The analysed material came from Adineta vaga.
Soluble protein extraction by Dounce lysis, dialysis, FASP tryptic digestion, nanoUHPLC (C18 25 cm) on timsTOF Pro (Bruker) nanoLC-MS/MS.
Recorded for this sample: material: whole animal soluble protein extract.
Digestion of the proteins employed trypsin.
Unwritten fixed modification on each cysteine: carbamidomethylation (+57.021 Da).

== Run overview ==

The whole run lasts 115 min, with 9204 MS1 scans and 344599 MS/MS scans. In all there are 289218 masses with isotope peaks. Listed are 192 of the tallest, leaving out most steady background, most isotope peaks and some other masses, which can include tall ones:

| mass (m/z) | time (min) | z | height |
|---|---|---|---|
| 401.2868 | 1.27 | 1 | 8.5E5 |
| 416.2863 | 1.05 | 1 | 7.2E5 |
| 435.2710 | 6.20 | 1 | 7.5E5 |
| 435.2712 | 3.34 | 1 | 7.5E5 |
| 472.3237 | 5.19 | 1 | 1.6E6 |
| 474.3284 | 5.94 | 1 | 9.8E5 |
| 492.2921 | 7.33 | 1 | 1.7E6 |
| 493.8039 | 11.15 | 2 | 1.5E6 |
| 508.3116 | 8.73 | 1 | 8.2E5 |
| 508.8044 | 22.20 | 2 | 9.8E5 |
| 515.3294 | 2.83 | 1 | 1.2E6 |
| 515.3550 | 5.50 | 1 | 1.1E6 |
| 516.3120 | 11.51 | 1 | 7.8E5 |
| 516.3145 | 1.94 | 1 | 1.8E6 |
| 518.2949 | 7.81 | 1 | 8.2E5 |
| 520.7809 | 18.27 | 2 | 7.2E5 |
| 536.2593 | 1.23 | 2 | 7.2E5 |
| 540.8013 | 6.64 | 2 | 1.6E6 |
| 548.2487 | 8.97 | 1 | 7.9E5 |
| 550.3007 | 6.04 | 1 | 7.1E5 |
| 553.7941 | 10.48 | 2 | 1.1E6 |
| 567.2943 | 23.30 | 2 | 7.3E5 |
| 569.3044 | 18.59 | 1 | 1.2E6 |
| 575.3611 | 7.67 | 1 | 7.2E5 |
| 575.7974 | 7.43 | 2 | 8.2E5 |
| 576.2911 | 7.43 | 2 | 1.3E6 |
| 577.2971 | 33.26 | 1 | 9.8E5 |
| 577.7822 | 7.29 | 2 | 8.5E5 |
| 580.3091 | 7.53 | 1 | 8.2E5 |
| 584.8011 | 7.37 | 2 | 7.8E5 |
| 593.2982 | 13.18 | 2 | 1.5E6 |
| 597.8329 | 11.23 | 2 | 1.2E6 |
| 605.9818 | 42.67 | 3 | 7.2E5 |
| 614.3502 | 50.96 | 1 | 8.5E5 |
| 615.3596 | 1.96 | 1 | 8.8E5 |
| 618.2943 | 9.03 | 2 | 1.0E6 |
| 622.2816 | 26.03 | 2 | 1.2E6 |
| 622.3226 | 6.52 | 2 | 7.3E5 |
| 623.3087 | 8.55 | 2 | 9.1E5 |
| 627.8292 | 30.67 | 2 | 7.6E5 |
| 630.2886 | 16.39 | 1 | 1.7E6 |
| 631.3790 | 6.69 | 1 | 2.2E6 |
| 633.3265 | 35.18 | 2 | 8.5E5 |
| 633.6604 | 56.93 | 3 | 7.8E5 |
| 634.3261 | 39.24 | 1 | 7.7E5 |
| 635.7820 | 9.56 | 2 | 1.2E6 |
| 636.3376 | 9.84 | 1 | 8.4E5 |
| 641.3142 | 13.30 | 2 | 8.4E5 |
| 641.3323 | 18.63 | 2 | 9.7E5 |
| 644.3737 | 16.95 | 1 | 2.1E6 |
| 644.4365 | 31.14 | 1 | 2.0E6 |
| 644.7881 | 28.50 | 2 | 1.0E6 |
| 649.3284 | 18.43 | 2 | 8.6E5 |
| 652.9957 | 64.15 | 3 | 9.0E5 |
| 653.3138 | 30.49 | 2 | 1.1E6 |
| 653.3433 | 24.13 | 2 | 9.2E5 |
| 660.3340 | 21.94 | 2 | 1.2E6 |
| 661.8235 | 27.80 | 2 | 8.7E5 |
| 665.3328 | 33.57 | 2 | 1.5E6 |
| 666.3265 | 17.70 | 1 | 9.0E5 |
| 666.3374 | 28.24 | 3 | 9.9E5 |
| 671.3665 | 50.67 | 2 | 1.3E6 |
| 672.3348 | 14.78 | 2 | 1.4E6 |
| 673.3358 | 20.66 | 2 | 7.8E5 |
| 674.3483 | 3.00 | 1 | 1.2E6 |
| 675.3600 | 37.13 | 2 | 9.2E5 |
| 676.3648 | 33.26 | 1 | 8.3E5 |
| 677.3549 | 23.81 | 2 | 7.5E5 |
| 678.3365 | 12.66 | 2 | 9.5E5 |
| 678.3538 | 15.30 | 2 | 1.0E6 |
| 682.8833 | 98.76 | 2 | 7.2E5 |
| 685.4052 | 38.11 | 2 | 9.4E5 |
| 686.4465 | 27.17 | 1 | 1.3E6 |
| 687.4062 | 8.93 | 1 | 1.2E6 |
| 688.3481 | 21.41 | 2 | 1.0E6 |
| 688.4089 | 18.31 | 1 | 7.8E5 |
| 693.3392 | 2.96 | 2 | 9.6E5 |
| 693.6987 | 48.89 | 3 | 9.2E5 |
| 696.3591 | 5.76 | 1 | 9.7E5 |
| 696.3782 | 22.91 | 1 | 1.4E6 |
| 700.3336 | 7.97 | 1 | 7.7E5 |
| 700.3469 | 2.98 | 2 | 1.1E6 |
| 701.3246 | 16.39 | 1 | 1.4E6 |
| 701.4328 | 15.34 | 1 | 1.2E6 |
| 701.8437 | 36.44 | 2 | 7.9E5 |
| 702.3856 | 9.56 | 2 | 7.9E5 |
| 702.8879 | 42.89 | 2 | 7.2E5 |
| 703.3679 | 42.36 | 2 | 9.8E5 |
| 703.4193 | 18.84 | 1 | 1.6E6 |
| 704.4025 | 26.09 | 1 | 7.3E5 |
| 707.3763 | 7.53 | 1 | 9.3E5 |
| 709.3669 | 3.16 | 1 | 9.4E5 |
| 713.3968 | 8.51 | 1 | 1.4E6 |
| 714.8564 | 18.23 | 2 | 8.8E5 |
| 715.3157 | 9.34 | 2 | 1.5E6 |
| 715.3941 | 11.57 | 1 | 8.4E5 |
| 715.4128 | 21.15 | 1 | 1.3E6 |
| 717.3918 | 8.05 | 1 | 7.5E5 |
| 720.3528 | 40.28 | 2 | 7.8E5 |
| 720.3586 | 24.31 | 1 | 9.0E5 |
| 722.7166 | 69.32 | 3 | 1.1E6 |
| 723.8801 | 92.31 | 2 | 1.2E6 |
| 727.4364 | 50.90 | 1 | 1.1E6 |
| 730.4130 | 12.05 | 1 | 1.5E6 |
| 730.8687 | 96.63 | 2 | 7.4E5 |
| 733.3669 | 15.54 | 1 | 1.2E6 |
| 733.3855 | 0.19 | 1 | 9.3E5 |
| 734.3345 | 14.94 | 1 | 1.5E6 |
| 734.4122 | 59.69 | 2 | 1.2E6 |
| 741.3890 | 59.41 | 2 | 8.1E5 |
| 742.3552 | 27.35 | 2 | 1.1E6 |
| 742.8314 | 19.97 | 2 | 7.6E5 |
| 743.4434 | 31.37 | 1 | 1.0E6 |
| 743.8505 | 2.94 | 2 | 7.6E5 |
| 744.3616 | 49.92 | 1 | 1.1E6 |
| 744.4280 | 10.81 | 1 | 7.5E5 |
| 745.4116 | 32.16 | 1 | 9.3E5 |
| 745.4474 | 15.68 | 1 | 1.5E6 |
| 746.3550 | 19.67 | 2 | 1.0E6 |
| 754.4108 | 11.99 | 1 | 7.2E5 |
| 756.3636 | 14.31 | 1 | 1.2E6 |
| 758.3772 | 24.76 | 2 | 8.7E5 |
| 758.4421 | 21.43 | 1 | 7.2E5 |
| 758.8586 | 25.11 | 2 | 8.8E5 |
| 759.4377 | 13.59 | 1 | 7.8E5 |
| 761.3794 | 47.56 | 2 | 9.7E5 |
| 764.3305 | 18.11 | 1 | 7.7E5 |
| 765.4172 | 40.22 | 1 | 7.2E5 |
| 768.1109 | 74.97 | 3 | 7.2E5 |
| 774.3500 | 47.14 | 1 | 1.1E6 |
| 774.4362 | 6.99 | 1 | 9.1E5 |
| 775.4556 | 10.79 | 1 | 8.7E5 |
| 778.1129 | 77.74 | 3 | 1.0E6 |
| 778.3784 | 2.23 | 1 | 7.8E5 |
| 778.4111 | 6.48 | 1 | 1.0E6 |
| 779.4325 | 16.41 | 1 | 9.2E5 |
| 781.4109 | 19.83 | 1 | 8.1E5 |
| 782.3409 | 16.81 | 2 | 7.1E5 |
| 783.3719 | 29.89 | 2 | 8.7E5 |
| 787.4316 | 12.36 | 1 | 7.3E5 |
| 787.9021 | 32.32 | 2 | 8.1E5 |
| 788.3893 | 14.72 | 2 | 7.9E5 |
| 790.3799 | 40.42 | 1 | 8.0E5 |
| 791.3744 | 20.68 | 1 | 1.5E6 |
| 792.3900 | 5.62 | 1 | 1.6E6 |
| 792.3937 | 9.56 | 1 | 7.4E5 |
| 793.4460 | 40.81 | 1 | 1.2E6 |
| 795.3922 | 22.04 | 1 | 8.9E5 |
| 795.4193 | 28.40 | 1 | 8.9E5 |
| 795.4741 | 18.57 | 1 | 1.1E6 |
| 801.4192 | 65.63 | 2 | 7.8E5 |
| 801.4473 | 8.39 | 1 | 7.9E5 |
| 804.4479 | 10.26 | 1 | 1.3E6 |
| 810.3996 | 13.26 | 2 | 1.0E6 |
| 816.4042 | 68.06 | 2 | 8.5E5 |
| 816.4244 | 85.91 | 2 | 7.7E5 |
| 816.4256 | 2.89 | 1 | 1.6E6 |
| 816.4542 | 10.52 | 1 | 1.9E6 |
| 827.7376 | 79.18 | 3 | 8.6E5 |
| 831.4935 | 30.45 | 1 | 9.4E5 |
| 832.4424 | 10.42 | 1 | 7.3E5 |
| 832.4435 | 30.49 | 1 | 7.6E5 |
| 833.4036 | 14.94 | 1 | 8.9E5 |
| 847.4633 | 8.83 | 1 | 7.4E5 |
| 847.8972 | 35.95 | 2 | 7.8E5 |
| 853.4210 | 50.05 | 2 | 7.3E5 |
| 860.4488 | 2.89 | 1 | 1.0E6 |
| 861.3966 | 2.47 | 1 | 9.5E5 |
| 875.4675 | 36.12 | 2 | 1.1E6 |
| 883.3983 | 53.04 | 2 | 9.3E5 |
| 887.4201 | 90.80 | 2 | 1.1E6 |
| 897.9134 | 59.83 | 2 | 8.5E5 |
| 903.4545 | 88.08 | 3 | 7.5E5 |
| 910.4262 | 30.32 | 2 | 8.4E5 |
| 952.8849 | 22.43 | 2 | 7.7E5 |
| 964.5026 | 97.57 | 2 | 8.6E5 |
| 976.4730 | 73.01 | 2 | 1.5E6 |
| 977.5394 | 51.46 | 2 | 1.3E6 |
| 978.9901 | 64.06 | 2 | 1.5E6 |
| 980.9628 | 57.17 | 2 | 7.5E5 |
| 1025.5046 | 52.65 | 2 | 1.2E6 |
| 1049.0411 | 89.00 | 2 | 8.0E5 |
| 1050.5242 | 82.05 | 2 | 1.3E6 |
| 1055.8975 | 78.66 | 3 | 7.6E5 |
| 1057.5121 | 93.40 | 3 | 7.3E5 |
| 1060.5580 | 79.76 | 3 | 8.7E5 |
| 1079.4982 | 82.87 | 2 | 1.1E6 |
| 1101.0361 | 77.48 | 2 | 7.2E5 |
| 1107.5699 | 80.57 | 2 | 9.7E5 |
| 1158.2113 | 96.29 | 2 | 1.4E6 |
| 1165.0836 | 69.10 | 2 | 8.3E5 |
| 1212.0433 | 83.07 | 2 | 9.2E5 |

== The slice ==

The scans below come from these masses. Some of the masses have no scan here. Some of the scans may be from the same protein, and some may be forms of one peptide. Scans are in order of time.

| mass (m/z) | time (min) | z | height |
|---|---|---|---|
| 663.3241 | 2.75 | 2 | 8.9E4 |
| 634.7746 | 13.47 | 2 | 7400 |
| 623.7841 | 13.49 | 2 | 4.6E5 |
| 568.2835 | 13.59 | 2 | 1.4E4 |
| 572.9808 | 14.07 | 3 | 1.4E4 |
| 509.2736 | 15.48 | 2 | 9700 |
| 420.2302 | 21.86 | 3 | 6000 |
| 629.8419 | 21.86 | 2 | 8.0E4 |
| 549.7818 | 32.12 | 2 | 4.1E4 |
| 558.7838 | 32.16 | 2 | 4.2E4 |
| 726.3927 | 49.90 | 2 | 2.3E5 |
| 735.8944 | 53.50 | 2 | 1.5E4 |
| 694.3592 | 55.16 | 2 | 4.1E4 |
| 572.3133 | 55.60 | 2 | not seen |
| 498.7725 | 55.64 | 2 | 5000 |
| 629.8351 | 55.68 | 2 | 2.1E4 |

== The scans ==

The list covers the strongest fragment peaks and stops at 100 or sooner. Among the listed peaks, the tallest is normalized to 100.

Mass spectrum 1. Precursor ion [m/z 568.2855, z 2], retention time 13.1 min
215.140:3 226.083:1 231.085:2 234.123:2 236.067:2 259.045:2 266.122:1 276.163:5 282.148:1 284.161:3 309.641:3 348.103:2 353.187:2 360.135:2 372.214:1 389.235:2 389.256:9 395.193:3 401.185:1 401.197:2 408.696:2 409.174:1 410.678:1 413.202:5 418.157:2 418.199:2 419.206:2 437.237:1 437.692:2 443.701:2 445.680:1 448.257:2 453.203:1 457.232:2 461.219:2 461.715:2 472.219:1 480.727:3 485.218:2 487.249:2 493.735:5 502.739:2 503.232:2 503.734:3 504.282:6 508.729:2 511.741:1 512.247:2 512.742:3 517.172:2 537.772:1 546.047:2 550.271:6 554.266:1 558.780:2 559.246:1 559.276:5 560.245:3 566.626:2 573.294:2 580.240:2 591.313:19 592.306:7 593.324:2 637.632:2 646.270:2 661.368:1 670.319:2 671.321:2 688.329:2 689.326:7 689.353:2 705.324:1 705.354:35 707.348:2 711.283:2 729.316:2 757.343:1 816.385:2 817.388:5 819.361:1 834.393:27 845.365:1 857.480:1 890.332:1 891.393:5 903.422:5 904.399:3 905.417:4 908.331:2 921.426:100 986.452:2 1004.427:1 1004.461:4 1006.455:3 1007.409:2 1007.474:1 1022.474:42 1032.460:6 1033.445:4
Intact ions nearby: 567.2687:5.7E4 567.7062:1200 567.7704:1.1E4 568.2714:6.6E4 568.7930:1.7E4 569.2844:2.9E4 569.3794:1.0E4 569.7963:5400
Match: LTSENSDLTR
Confidence in the match: 99%
Protein: Myosin heavy chain (EDS130_LOCUS17796, A0A814KYG7, Adineta ricciae)
Fragment matches: 215.14 (b2), 276.16 (y2), 284.16 (b3-H2O), 389.26 (y3), 408.70 (y7-H2O++), 413.20 (b4-H2O), 418.16 (internal SENS), 461.22 (y8++), 487.25 (y4-NH3), 502.74 (y9-H2O++), 503.23 (y9-NH3++), 504.28 (y4), 511.74 (y9++), 559.28 (prec-H2O++), 573.29 (y5-H2O), 591.31 (y5), 688.33 (y6-NH3), 705.35 (y6), 729.32 (b7-H2O), 816.39 (y7-H2O), 834.39 (y7), 903.42 (y8-H2O), 904.40 (y8-NH3), 921.43 (y8), 1004.46 (y9-H2O), 1022.47 (y9)

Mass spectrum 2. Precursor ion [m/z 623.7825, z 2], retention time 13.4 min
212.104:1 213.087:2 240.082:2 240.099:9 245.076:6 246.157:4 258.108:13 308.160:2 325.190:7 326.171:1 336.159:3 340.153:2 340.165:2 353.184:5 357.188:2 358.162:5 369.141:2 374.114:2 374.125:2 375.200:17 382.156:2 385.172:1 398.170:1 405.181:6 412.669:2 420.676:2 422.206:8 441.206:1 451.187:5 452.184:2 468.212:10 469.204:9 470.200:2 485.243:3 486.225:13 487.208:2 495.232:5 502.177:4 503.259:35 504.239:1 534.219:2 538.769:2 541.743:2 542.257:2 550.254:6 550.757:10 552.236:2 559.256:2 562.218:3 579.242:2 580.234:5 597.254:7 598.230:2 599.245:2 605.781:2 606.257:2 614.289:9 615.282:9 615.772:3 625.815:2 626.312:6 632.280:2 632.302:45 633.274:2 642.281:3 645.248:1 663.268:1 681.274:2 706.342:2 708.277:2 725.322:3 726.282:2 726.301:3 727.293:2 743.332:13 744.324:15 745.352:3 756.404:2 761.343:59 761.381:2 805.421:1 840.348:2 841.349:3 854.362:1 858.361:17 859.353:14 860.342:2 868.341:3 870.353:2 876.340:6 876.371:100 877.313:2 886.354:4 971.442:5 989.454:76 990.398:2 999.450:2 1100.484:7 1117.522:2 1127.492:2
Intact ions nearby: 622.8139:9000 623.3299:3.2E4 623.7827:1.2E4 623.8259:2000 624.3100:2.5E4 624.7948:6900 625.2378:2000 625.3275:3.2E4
Match: EQLDEEQEAR
Confidence in the match: 99%
Protein: Myosin heavy chain (EDS130_LOCUS17796, A0A814KYG7, Adineta ricciae)
Fragment matches: 240.10 (b2-H2O), 245.08 (internal DE), 246.16 (y2), 258.11 (b2), 340.15 (internal LDE-H2O), 353.18 (b3-H2O), 357.19 (y3-H2O), 358.16 (internal LDE), 375.20 (y3), 468.21 (b4-H2O), 485.24 (y4-H2O), 486.23 (b4), 487.21 (internal LDEE), 495.23 (y8++), 502.18 (internal DEEQ), 503.26 (y4), 550.25 (y9-H2O++), 550.76 (y9-NH3++), 559.26 (y9++), 597.25 (b5-H2O), 598.23 (b5-NH3), 614.29 (y5-H2O), 615.28 (y5-NH3), 632.30 (y5), 726.30 (b6-H2O), 743.33 (y6-H2O), 744.32 (y6-NH3), 761.34 (y6), 854.36 (b7-H2O), 858.36 (y7-H2O), 859.35 (y7-NH3), 876.37 (y7), 971.44 (y8-H2O), 989.45 (y8), 1100.48 (y9-NH3), 1117.52 (y9)

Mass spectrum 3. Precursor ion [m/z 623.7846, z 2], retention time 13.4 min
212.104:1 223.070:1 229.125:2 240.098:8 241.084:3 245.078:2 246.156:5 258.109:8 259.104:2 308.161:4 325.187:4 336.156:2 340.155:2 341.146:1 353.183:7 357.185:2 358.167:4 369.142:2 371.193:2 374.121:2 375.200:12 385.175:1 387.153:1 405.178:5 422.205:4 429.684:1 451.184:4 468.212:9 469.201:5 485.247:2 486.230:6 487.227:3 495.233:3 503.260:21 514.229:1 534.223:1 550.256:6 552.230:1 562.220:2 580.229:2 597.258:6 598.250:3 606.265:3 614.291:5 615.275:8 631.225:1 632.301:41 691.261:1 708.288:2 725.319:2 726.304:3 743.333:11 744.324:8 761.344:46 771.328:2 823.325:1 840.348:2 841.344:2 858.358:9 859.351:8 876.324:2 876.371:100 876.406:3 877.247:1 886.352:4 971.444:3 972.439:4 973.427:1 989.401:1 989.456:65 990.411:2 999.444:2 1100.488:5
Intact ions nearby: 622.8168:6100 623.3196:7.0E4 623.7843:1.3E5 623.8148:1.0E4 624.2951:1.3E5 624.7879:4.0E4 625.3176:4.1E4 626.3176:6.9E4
Same precursor as scan 2 and at about the same time. The peaks in common include scan 2's y2, y3, y4, y5, y6, y7, y8 and y8++.
Match: EQLDEEQEAR
Confidence in the match: 99%
Protein: Myosin heavy chain (EDS130_LOCUS17796, A0A814KYG7, Adineta ricciae)
Fragment matches: 240.10 (b2-H2O), 241.08 (b2-NH3), 245.08 (internal DE), 246.16 (y2), 258.11 (b2), 353.18 (b3-H2O), 357.19 (y3-H2O), 369.14 (internal EEQ-H2O), 371.19 (b3), 374.12 (internal DEE), 375.20 (y3), 387.15 (internal EEQ), 429.68 (y7-H2O++), 468.21 (b4-H2O), 485.25 (y4-H2O), 486.23 (y4-NH3), 495.23 (y8++), 503.26 (y4), 550.26 (y9-H2O++), 597.26 (b5-H2O), 614.29 (y5-H2O), 615.28 (prec-NH3++), 632.30 (y5), 743.33 (y6-H2O), 744.32 (y6-NH3), 761.34 (y6), 858.36 (y7-H2O), 859.35 (y7-NH3), 876.37 (y7), 971.44 (y8-H2O), 989.46 (y8), 1100.49 (y9-NH3)

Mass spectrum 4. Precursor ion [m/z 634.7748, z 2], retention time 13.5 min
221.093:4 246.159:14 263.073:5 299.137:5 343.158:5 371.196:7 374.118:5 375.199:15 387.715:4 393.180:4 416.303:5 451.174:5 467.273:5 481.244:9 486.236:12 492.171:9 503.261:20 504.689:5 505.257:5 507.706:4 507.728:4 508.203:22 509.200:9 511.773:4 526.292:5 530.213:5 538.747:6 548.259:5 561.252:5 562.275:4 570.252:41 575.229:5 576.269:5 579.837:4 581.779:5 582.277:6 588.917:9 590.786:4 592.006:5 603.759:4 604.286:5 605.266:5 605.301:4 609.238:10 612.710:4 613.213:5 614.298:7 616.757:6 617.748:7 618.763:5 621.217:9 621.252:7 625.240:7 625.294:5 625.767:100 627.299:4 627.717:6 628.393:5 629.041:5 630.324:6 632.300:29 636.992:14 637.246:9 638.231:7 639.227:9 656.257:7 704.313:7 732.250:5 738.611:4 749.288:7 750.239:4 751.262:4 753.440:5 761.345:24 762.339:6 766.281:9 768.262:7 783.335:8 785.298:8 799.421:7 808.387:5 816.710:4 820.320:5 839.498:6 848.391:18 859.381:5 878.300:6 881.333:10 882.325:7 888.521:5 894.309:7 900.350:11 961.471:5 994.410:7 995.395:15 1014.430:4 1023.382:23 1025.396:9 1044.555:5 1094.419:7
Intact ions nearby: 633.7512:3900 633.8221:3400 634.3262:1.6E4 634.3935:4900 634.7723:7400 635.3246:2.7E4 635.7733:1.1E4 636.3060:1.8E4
Relative to scan 3, the neutral mass is about 21.98 Da heavier. Recurring here: scan 3's b3, y2, y3, y4, y5 and y6.
Match: EQLDEEQEAR, carrying a sodium ion in place of a proton (+21.982 Da) at an undetermined site
Confidence in the match: 90%
Protein: Myosin heavy chain (EDS130_LOCUS17796, A0A814KYG7, Adineta ricciae)
Fragment matches: 246.16 (y2), 371.20 (b3), 375.20 (y3), 486.24 (y4-NH3), 503.26 (y4), 508.20 (b4), 561.25 (y9-H2O++), 570.25 (y9++), 614.30 (y5-H2O), 625.77 (prec-H2O++), 632.30 (y5), 637.25 (b5), 761.35 (y6), 766.28 (b6), 881.33 (y7-NH3), 994.41 (y8-NH3), 995.40 (a8), 1023.38 (b8), 1094.42 (b9)

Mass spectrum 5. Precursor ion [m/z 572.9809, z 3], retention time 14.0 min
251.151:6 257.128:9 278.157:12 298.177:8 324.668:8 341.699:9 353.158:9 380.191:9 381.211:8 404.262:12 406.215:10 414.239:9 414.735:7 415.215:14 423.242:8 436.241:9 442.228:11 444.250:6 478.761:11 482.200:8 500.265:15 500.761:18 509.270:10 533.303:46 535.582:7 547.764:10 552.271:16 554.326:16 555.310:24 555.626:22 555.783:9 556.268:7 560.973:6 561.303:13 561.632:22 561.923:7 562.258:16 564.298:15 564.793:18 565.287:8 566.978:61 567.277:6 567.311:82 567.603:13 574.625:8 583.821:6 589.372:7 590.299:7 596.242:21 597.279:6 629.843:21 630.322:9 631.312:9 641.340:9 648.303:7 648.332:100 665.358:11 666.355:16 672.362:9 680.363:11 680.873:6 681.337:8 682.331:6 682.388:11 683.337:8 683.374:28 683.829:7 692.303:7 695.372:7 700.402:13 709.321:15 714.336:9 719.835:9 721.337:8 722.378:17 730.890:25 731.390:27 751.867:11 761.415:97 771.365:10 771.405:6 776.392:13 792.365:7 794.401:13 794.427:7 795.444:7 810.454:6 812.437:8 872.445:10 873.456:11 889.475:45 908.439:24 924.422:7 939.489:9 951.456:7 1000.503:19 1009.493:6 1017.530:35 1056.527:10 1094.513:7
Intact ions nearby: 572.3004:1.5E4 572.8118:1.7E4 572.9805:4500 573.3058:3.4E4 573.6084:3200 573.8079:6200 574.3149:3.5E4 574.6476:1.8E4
Match: no reliable match

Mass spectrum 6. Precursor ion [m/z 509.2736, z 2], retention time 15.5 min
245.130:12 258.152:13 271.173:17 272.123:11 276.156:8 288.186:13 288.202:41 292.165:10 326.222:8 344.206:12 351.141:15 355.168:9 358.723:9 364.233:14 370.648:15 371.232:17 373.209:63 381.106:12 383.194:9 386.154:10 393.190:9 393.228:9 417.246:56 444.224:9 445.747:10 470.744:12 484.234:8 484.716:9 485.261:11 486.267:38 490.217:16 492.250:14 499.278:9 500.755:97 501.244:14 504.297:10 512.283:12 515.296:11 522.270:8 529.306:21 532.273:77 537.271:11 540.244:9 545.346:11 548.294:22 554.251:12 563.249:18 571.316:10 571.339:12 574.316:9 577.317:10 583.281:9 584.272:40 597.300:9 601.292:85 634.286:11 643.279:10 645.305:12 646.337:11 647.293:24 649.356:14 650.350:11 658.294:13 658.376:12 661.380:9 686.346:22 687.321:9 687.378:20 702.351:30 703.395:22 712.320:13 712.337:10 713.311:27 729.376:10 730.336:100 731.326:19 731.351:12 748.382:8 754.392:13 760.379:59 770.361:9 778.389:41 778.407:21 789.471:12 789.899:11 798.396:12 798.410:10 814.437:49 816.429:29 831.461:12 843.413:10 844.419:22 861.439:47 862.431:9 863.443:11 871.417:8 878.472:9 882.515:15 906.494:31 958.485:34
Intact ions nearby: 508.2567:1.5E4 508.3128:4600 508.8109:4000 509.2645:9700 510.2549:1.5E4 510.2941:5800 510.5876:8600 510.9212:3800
Match: RTIDDELR
Confidence in the match: 99%
Protein: Myosin heavy chain (EDS130_LOCUS17796, A0A814KYG7, Adineta ricciae)
Fragment matches: 258.15 (b2), 271.17 (y2-NH3), 288.20 (y2), 417.25 (y3), 486.27 (b4), 500.76 (prec-NH3++), 532.27 (y4), 583.28 (b5-H2O), 584.27 (b5-NH3), 601.29 (b5), 647.29 (y5), 712.32 (b6-H2O), 713.31 (b6-NH3), 730.34 (b6), 760.38 (y6), 843.41 (b7), 844.42 (y7-NH3), 861.44 (y7)

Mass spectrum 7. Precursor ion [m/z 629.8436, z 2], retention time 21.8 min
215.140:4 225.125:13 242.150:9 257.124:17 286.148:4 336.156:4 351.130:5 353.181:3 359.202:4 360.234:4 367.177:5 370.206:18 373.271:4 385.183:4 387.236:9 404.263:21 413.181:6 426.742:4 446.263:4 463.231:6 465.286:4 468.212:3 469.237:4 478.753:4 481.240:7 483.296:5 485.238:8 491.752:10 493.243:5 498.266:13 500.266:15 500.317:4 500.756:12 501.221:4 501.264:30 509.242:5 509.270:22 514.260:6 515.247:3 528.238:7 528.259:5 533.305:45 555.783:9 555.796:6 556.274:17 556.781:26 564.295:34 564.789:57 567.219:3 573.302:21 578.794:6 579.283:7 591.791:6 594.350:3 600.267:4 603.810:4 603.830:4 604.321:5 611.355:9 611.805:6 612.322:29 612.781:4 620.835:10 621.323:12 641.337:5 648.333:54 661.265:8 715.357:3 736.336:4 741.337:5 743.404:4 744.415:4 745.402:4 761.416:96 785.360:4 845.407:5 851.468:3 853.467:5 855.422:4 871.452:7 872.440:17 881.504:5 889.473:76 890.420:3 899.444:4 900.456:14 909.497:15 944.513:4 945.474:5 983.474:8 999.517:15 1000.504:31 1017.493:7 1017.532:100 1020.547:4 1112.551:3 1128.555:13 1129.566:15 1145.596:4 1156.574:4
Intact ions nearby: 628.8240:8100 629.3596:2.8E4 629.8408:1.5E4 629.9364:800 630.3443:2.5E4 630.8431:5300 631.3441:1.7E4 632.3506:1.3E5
Match: LQQQLDETKR
Confidence in the match: 99%
Protein: Myosin heavy chain (EDS130_LOCUS17796, A0A814KYG7, Adineta ricciae)
Fragment matches: 225.13 (b2-NH3), 242.15 (b2), 257.12 (internal QQ), 353.18 (b3-NH3), 370.21 (b3), 385.18 (internal QQQ), 387.24 (y3-NH3), 404.26 (y3), 481.24 (b4-NH3), 485.24 (internal QQLD), 498.27 (b4), 500.27 (y8-H2O++), 500.76 (y8-NH3++), 509.27 (y8++), 533.31 (y4), 564.30 (y9-H2O++), 564.79 (y9-NH3++), 573.30 (y9++), 611.36 (b5), 620.84 (prec-H2O++), 621.32 (prec-NH3++), 648.33 (y5), 743.40 (y6-H2O), 761.42 (y6), 855.42 (b7), 871.45 (y7-H2O), 872.44 (y7-NH3), 889.47 (y7), 999.52 (y8-H2O), 1000.50 (y8-NH3), 1017.53 (y8), 1128.56 (y9-NH3), 1129.57 (y9-NH3 13C), 1145.60 (y9)

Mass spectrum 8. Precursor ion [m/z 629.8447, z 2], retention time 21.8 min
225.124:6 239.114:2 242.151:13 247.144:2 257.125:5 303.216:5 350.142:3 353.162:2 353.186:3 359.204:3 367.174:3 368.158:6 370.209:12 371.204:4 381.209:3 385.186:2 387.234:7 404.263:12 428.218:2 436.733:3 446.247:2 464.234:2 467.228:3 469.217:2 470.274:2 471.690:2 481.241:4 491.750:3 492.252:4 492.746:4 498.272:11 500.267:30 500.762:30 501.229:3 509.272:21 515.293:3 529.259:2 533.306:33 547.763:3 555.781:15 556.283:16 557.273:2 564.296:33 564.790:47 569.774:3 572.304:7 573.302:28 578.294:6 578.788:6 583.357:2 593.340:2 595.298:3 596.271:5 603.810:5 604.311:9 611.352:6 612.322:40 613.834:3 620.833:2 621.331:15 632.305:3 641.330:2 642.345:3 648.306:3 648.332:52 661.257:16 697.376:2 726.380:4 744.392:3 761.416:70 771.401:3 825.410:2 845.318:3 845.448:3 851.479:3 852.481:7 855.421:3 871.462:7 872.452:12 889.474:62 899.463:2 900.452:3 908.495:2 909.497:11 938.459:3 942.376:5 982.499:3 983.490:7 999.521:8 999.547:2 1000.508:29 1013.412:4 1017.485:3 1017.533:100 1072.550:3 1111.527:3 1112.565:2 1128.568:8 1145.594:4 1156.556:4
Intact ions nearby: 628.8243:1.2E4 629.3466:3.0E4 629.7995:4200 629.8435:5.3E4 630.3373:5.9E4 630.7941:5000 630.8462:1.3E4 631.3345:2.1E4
Same precursor as scan 7 and at about the same time. Shared peaks include scan 7's y4, y5, y6, y7, y8, y8++, y9 and y9++.
Match: LQQQLDETKR
Confidence in the match: 99%
Protein: Myosin heavy chain (EDS130_LOCUS17796, A0A814KYG7, Adineta ricciae)
Fragment matches: 225.12 (b2-NH3), 242.15 (b2), 257.13 (internal QQ), 303.22 (y2), 353.19 (b3-NH3), 370.21 (b3), 381.21 (y6++), 385.19 (internal QQQ), 387.23 (y3-NH3), 404.26 (y3), 436.73 (y7-NH3++), 470.27 (a4), 481.24 (b4-NH3), 498.27 (b4), 500.27 (y8-H2O++), 500.76 (y8-NH3++), 509.27 (y8++), 515.29 (y4-H2O), 533.31 (y4), 564.30 (y9-H2O++), 564.79 (y9-NH3++), 573.30 (y9++), 583.36 (a5), 593.34 (b5-H2O), 611.35 (b5), 620.83 (prec-H2O++), 621.33 (prec-NH3++), 648.33 (y5), 726.38 (b6), 744.39 (y6-NH3), 761.42 (y6), 855.42 (b7), 871.46 (y7-H2O), 872.45 (y7-NH3), 889.47 (y7), 938.46 (b8-H2O), 999.52 (y8-H2O), 1000.51 (y8-NH3), 1017.53 (y8), 1128.57 (y9-NH3), 1145.59 (y9)

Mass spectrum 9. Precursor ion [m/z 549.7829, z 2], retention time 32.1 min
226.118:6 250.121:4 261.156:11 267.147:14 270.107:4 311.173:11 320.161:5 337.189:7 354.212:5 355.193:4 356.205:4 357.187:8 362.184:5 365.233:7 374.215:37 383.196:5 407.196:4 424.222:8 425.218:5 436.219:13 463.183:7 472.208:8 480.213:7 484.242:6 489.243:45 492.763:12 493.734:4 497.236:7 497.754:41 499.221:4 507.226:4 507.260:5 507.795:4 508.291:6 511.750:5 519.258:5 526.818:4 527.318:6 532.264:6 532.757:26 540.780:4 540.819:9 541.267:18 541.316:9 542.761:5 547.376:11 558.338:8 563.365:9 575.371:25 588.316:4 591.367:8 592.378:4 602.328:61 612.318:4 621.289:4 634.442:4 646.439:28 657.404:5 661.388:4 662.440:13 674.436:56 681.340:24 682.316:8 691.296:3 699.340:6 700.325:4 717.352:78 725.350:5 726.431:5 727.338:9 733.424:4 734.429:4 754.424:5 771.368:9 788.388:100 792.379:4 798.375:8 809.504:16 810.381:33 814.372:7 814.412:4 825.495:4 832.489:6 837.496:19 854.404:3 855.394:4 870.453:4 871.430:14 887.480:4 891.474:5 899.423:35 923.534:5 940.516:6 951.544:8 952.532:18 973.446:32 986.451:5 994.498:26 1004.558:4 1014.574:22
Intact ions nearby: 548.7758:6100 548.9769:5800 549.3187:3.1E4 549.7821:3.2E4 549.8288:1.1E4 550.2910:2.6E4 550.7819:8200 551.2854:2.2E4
Match: NLT[Dehydrated]ADLDQAR
Confidence in the match: 90%
Protein: Myosin heavy chain (EDS130_LOCUS17796, A0A814KYG7, Adineta ricciae)
Fragment matches: 311.17 (b3), 356.21 (y3-H2O), 357.19 (y3-NH3), 374.22 (y3), 383.20 (internal LT[Dehydrated]AD), 436.22 (y8++), 472.21 (internal DLDQ), 480.21 (b5-NH3), 484.24 (y9-NH3++), 489.24 (y4), 492.76 (y9++), 497.24 (b5), 540.78 (prec-H2O++), 541.27 (prec-NH3++), 602.33 (y5), 699.34 (y6-H2O), 700.33 (y6-NH3), 717.35 (y6), 725.35 (b7), 771.37 (y7-NH3), 788.39 (y7), 854.40 (y8-NH3), 871.43 (y8)

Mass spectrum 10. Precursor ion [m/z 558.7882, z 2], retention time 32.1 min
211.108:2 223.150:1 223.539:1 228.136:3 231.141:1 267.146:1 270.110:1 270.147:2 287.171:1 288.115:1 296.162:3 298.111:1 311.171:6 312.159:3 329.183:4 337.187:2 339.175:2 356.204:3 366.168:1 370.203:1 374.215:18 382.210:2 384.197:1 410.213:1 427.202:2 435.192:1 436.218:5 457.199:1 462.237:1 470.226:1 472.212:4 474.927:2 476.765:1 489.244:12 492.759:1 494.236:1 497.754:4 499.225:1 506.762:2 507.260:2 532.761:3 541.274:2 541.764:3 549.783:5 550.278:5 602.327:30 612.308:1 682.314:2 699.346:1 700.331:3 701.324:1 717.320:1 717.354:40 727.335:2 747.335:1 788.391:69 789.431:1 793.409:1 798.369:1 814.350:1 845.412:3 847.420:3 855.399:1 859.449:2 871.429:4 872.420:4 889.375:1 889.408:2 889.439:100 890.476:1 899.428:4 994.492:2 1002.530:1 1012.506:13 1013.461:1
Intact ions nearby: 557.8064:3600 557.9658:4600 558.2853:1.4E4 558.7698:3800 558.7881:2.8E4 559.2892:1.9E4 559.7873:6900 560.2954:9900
Compared with scan 9, this peptide measures about 18.01 Da heavier. The peaks in common include scan 9's y3, y4, y5, y6 and y7. Shifted by that mass: scan 9's b3 to 329.18, y8 to 889.44.
Match: NLTADLDQAR
Confidence in the match: 99%
Protein: Myosin heavy chain (EDS130_LOCUS17796, A0A814KYG7, Adineta ricciae)
Fragment matches: 211.11 (b2-NH3), 228.14 (b2), 311.17 (b3-H2O), 312.16 (b3-NH3), 329.18 (b3), 356.20 (y3-H2O), 374.22 (y3), 382.21 (b4-H2O), 436.22 (y8-H2O++), 472.21 (y4-NH3), 489.24 (y4), 492.76 (y9-H2O++), 549.78 (prec-H2O++), 550.28 (prec-NH3++), 602.33 (y5), 699.35 (y6-H2O), 700.33 (y6-NH3), 717.35 (y6), 788.39 (y7), 872.42 (y8-NH3), 889.44 (y8), 1002.53 (y9)

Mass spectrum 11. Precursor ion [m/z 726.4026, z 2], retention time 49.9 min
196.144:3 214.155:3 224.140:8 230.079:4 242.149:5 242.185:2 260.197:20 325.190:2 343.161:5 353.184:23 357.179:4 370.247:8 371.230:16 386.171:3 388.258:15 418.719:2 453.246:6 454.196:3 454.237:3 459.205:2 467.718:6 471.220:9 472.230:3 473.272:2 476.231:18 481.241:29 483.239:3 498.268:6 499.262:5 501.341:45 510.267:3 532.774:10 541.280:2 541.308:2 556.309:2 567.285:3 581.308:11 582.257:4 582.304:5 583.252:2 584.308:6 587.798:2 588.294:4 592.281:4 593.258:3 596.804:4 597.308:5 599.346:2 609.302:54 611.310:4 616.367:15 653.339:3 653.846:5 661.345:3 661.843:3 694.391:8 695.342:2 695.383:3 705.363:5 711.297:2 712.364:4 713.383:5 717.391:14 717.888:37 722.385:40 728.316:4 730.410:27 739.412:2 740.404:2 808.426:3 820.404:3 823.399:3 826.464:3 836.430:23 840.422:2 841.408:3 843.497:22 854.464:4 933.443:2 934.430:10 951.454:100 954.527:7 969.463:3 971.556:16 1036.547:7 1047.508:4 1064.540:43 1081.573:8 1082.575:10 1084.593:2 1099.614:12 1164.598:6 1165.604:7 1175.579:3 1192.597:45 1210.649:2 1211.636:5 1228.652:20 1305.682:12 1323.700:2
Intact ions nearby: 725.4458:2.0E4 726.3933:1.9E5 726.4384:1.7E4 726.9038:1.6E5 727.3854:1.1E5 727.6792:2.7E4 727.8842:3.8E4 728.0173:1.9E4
Match: QLE[Dehydrated]QQLNDLQIK
Confidence in the match: 25%
Alternatives: QLE[Dehydrated]QQLNDIQIK, 25%; none of these, 50%
Protein: Myosin heavy chain (EDS130_LOCUS17796, A0A814KYG7, Adineta ricciae), if the peptide is right
Fragment matches (best match): 214.16 (a2), 224.14 (b2-H2O), 230.08 (internal ND), 242.15 (b2), 242.19 (y2-H2O), 260.20 (y2), 325.19 (a3), 343.16 (internal LND), 353.18 (b3), 357.18 (internal DLQ), 370.25 (y3-H2O), 371.23 (y3-NH3), 388.26 (y3), 453.25 (a4), 471.22 (internal QLND), 481.24 (b4), 501.34 (y4), 541.31 (y9-H2O++), 581.31 (a5), 592.28 (b5-NH3), 597.31 (y10-NH3++), 599.35 (y5-NH3), 609.30 (b5), 616.37 (y5), 694.39 (a6), 705.36 (b6-NH3), 713.38 (y6-NH3), 717.39 (prec-H2O++), 717.89 (prec-NH3++), 722.39 (b6), 730.41 (y6), 826.46 (y7-NH3), 836.43 (b7), 843.50 (y7), 933.44 (b8-H2O), 934.43 (b8-NH3), 951.45 (b8), 954.53 (y8-NH3), 971.56 (y8), 1036.55 (a9), 1047.51 (b9-NH3), 1064.54 (b9), 1099.61 (y9), 1164.60 (a10), 1165.60 (a10 13C), 1175.58 (b10-NH3), 1192.60 (b10), 1210.65 (y10), 1305.68 (b11)

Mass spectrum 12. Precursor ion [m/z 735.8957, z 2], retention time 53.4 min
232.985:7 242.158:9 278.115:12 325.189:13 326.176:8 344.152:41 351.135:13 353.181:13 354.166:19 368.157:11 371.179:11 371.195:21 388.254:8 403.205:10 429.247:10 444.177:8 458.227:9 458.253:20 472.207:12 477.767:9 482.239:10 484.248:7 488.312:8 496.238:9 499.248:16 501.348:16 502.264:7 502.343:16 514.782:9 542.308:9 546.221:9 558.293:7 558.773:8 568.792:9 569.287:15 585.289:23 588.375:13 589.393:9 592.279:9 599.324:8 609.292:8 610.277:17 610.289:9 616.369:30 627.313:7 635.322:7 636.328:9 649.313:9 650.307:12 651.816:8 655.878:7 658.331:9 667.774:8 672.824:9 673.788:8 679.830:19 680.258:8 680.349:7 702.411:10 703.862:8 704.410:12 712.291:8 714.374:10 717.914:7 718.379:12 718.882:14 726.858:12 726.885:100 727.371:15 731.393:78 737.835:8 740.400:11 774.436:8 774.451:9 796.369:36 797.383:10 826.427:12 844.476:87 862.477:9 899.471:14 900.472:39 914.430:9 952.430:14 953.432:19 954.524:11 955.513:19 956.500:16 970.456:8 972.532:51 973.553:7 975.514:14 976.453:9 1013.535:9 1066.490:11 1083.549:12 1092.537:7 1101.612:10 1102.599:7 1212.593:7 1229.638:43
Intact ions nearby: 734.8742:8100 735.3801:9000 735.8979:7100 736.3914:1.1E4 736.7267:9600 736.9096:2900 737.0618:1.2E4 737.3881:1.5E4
Match: QLEQQLN[Deamidated]DLQIK
Confidence in the match: 50%
Alternatives: QLEQQLN[Deamidated]DIQIK, 50%
Protein: Myosin heavy chain (EDS130_LOCUS17796, A0A814KYG7, Adineta ricciae)
Fragment matches (best match): 353.18 (b3-H2O), 354.17 (b3-NH3), 371.20 (b3), 388.25 (y3), 472.21 (internal QLN[Deamidated]D), 477.77 (y8-H2O++), 499.25 (b4), 501.35 (y4), 609.29 (b5-H2O), 610.28 (b5-NH3), 616.37 (y5), 627.31 (b5), 714.37 (y6-NH3), 726.89 (prec-H2O++), 727.37 (prec-NH3++), 731.39 (y6), 740.40 (b6), 844.48 (y7), 952.43 (b8-H2O), 953.43 (b8-NH3), 954.52 (y8-H2O), 955.51 (y8-NH3), 970.46 (b8), 972.53 (y8), 1066.49 (b9-NH3), 1083.55 (b9), 1212.59 (y10-NH3), 1229.64 (y10)

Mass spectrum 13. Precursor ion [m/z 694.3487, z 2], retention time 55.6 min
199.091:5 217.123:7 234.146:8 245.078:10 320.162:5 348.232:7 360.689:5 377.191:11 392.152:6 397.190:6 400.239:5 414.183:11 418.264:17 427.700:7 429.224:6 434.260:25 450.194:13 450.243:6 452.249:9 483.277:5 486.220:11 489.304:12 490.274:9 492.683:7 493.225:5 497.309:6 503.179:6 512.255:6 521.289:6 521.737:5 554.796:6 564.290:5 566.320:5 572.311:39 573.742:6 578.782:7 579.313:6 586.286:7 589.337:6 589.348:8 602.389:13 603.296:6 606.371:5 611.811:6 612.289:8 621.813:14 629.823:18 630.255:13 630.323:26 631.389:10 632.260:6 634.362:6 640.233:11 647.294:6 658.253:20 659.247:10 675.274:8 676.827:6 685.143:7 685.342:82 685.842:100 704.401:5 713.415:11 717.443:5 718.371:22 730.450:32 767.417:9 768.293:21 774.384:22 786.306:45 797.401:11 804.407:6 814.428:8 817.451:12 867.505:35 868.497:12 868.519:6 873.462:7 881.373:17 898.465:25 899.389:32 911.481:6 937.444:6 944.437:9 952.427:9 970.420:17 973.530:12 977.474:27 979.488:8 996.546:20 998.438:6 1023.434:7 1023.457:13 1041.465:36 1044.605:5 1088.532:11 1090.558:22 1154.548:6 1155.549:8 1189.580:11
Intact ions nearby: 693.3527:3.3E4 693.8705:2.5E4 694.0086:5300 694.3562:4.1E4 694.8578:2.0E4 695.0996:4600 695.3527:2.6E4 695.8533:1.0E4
Match: EDFEHQIAALSK
Confidence in the match: 99%
Protein: Myosin heavy chain (EDS130_LOCUS17796, A0A814KYG7, Adineta ricciae)
Fragment matches: 234.15 (y2), 245.08 (b2), 392.15 (b3), 418.26 (y4), 434.26 (y8++), 450.19 (b7++), 450.24 (internal HQIA), 489.30 (y5), 503.18 (b4-H2O), 572.31 (y10++), 602.39 (y6), 612.29 (b11-H2O++), 629.82 (y11++), 630.26 (a5), 630.32 (y11++ 13C), 640.23 (b5-H2O), 658.25 (b5), 685.34 (prec-H2O++), 685.84 (prec-NH3++), 713.42 (y7-NH3), 730.45 (y7), 768.29 (b6-H2O), 786.31 (b6), 867.51 (y8), 881.37 (b7-H2O), 899.39 (b7), 952.43 (b8-H2O), 970.42 (b8), 996.55 (y9), 1023.46 (b9-H2O), 1041.47 (b9), 1154.55 (b10), 1155.55 (b10 13C)

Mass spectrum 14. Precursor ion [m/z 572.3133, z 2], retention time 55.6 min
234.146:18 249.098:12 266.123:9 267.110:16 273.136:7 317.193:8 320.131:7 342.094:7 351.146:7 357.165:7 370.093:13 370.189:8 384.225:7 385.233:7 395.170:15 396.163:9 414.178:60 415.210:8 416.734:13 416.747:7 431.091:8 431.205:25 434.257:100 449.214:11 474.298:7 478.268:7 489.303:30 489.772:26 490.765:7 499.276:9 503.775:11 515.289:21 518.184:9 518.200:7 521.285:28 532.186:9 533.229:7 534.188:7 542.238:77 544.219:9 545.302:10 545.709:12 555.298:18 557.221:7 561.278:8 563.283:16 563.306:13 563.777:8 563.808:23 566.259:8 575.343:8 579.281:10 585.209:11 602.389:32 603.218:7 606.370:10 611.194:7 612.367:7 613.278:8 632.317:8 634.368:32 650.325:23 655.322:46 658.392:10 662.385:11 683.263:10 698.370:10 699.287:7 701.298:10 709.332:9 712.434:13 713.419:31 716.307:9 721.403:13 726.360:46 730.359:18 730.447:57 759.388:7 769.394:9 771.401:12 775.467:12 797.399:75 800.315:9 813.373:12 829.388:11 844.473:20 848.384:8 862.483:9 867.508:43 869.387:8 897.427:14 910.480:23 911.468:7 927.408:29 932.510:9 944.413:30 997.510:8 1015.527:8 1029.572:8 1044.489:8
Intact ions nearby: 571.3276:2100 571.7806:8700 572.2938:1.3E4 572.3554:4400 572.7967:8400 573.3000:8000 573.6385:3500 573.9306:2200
Relative to scan 13, the neutral mass is about 244.07 Da lighter. Shared peaks include scan 13's y2, y5, y6, y7, y8 and y8++. Moved by the same mass: that scan's b5 to 414.18 (b3 here), b6 to 542.24 (b4 here), b7 to 655.32 (b5 here), b8 to 726.36 (b6 here), b9 to 797.40 (b7 here).
Match: FEHQIAALSK
Confidence in the match: 99%
Protein: Myosin heavy chain (EDS130_LOCUS17796, A0A814KYG7, Adineta ricciae)
Fragment matches: 234.15 (y2), 249.10 (internal EH-H2O), 266.12 (internal HQ), 267.11 (internal EH), 384.23 (internal QIAA), 395.17 (internal EHQ), 396.16 (b3-H2O), 414.18 (b3), 434.26 (y8++), 489.30 (y5), 489.77 (y9-H2O++), 542.24 (b4), 563.31 (prec-H2O++), 602.39 (y6), 655.32 (b5), 709.33 (b6-NH3), 712.43 (y7-H2O), 713.42 (y7-NH3), 726.36 (b6), 730.45 (y7), 797.40 (b7), 867.51 (y8), 910.48 (b8), 997.51 (b9)

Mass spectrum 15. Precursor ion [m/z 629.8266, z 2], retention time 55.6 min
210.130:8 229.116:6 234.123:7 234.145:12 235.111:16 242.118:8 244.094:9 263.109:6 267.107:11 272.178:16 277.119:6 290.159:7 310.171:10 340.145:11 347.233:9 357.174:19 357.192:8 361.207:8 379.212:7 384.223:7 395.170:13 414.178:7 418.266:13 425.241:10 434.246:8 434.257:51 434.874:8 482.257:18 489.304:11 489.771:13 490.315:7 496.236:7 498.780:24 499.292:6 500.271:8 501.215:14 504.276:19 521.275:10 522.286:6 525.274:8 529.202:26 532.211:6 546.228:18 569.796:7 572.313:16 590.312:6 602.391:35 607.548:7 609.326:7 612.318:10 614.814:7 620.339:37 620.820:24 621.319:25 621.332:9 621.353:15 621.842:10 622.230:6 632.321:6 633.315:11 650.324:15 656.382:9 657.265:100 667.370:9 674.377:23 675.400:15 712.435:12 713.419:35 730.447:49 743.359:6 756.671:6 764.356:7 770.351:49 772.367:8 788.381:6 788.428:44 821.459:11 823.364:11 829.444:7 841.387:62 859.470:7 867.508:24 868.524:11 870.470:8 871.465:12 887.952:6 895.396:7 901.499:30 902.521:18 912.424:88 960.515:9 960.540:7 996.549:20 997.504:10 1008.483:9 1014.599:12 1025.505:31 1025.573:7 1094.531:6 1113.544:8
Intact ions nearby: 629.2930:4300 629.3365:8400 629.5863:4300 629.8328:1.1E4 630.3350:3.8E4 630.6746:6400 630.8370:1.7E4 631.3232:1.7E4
Against scan 14, the neutral mass is about 115.03 Da heavier. The peaks in common include scan 14's y2, y5, y6, y7, y8 and y8++. Moved by the same mass: scan 14's b3 to 529.20 (b4 here), b4 to 657.27 (b5 here), b5 to 770.35 (b6 here), b6 to 841.39 (b7 here), b7 to 912.42 (b8 here).
Match: DFEHQIAALSK
Confidence in the match: 99%
Protein: Myosin heavy chain (EDS130_LOCUS17796, A0A814KYG7, Adineta ricciae)
Fragment matches: 234.15 (y2), 235.11 (a2), 277.12 (internal FE), 347.23 (y3), 379.21 (internal HQI), 384.22 (internal QIAA), 395.17 (internal EHQ), 414.18 (internal FEH), 418.27 (y4), 434.26 (y8++), 489.30 (y5), 489.77 (y9-H2O++), 498.78 (y9++), 501.22 (a4), 529.20 (b4), 572.31 (y10++), 602.39 (y6), 620.82 (prec-H2O++), 621.32 (prec-NH3++), 657.27 (b5), 712.44 (y7-H2O), 713.42 (y7-NH3), 730.45 (y7), 770.35 (b6), 841.39 (b7), 867.51 (y8), 895.40 (b8-NH3), 912.42 (b8), 996.55 (y9), 1008.48 (b9-NH3), 1025.51 (b9), 1094.53 (b10-H2O)

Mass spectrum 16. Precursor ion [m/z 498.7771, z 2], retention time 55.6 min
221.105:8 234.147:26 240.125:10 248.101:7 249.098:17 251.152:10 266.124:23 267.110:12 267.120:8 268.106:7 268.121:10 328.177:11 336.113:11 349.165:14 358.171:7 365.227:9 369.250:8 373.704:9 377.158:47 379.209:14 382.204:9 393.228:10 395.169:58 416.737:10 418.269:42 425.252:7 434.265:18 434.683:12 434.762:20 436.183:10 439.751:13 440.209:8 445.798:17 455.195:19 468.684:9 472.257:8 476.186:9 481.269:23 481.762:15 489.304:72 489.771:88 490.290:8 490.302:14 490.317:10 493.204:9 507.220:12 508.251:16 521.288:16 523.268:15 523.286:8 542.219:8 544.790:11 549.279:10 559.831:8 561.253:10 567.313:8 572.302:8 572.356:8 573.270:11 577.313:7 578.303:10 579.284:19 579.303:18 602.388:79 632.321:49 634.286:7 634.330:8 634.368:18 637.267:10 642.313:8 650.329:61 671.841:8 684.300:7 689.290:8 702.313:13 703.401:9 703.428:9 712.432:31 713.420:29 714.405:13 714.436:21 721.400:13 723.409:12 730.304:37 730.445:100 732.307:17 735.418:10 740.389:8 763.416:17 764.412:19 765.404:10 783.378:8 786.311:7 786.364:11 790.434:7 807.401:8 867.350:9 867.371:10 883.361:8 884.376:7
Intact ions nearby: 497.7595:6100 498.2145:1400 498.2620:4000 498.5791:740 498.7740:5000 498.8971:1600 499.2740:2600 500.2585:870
Against scan 14, this peptide measures about 147.07 Da lighter. Recurring here: that scan's y2, y5, y6 and y7. Shifted by that mass: scan 14's b3 to 267.11 (b2 here), b4 to 395.17 (b3 here), b5 to 508.25 (b4 here), b6 to 579.28 (b5 here), b7 to 650.33 (b6 here).
Match: EHQIAALSK
Confidence in the match: 99%
Protein: Myosin heavy chain (EDS130_LOCUS17796, A0A814KYG7, Adineta ricciae)
Fragment matches: 234.15 (y2), 249.10 (b2-H2O), 266.12 (internal HQ), 267.11 (b2), 369.25 (internal IAAL), 377.16 (b3-H2O), 379.21 (internal HQI), 382.20 (b7++), 395.17 (b3), 418.27 (y4), 425.25 (y8-H2O++), 489.30 (y5), 489.77 (prec-H2O++), 508.25 (b4), 579.28 (b5), 602.39 (y6), 632.32 (b6-H2O), 650.33 (b6), 712.43 (y7-H2O), 713.42 (y7-NH3), 730.45 (y7), 735.42 (a7), 763.42 (b7)

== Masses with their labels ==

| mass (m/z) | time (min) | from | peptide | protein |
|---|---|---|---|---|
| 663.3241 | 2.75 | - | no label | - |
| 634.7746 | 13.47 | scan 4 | EQLDEEQEAR with a sodium ion in place of a proton (+21.982 Da); the site is not settled | Myosin heavy chain (A0A814KYG7) |
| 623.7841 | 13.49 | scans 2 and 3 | EQLDEEQEAR | Myosin heavy chain (A0A814KYG7) |
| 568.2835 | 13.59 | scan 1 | LTSENSDLTR | Myosin heavy chain (A0A814KYG7) |
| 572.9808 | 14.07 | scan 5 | no label | - |
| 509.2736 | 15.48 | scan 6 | RTIDDELR | Myosin heavy chain (A0A814KYG7) |
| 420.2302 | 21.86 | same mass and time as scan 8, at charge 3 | LQQQLDETKR | Myosin heavy chain (A0A814KYG7) |
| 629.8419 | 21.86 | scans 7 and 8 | LQQQLDETKR | Myosin heavy chain (A0A814KYG7) |
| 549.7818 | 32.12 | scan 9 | NLT[Dehydrated]ADLDQAR | Myosin heavy chain (A0A814KYG7) |
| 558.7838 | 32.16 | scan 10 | NLTADLDQAR | Myosin heavy chain (A0A814KYG7) |
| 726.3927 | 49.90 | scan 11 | QLE[Dehydrated]QQLNDLQIK (only a guess) | Myosin heavy chain (A0A814KYG7), if the peptide is right |
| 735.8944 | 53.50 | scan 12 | QLEQQLN[Deamidated]DLQIK (I or L uncertain) | Myosin heavy chain (A0A814KYG7) |
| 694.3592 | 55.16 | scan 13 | EDFEHQIAALSK | Myosin heavy chain (A0A814KYG7) |
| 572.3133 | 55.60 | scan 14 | FEHQIAALSK | Myosin heavy chain (A0A814KYG7) |
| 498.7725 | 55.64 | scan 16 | EHQIAALSK | Myosin heavy chain (A0A814KYG7) |
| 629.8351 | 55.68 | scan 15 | DFEHQIAALSK | Myosin heavy chain (A0A814KYG7) |

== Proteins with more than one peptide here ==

- Scans 1, 2, 3, 4, 6, 7, 8, 9, 10, 12, 13, 14, 15 and 16: 10 peptides of Myosin heavy chain (EDS130_LOCUS17796, A0A814KYG7, Adineta ricciae). These scans cover residues 1257-1268, 1286-1295, 1298-1309, 1314-1330 and 1685-1704 of its 2309 residues. Scan 11 may belong here too.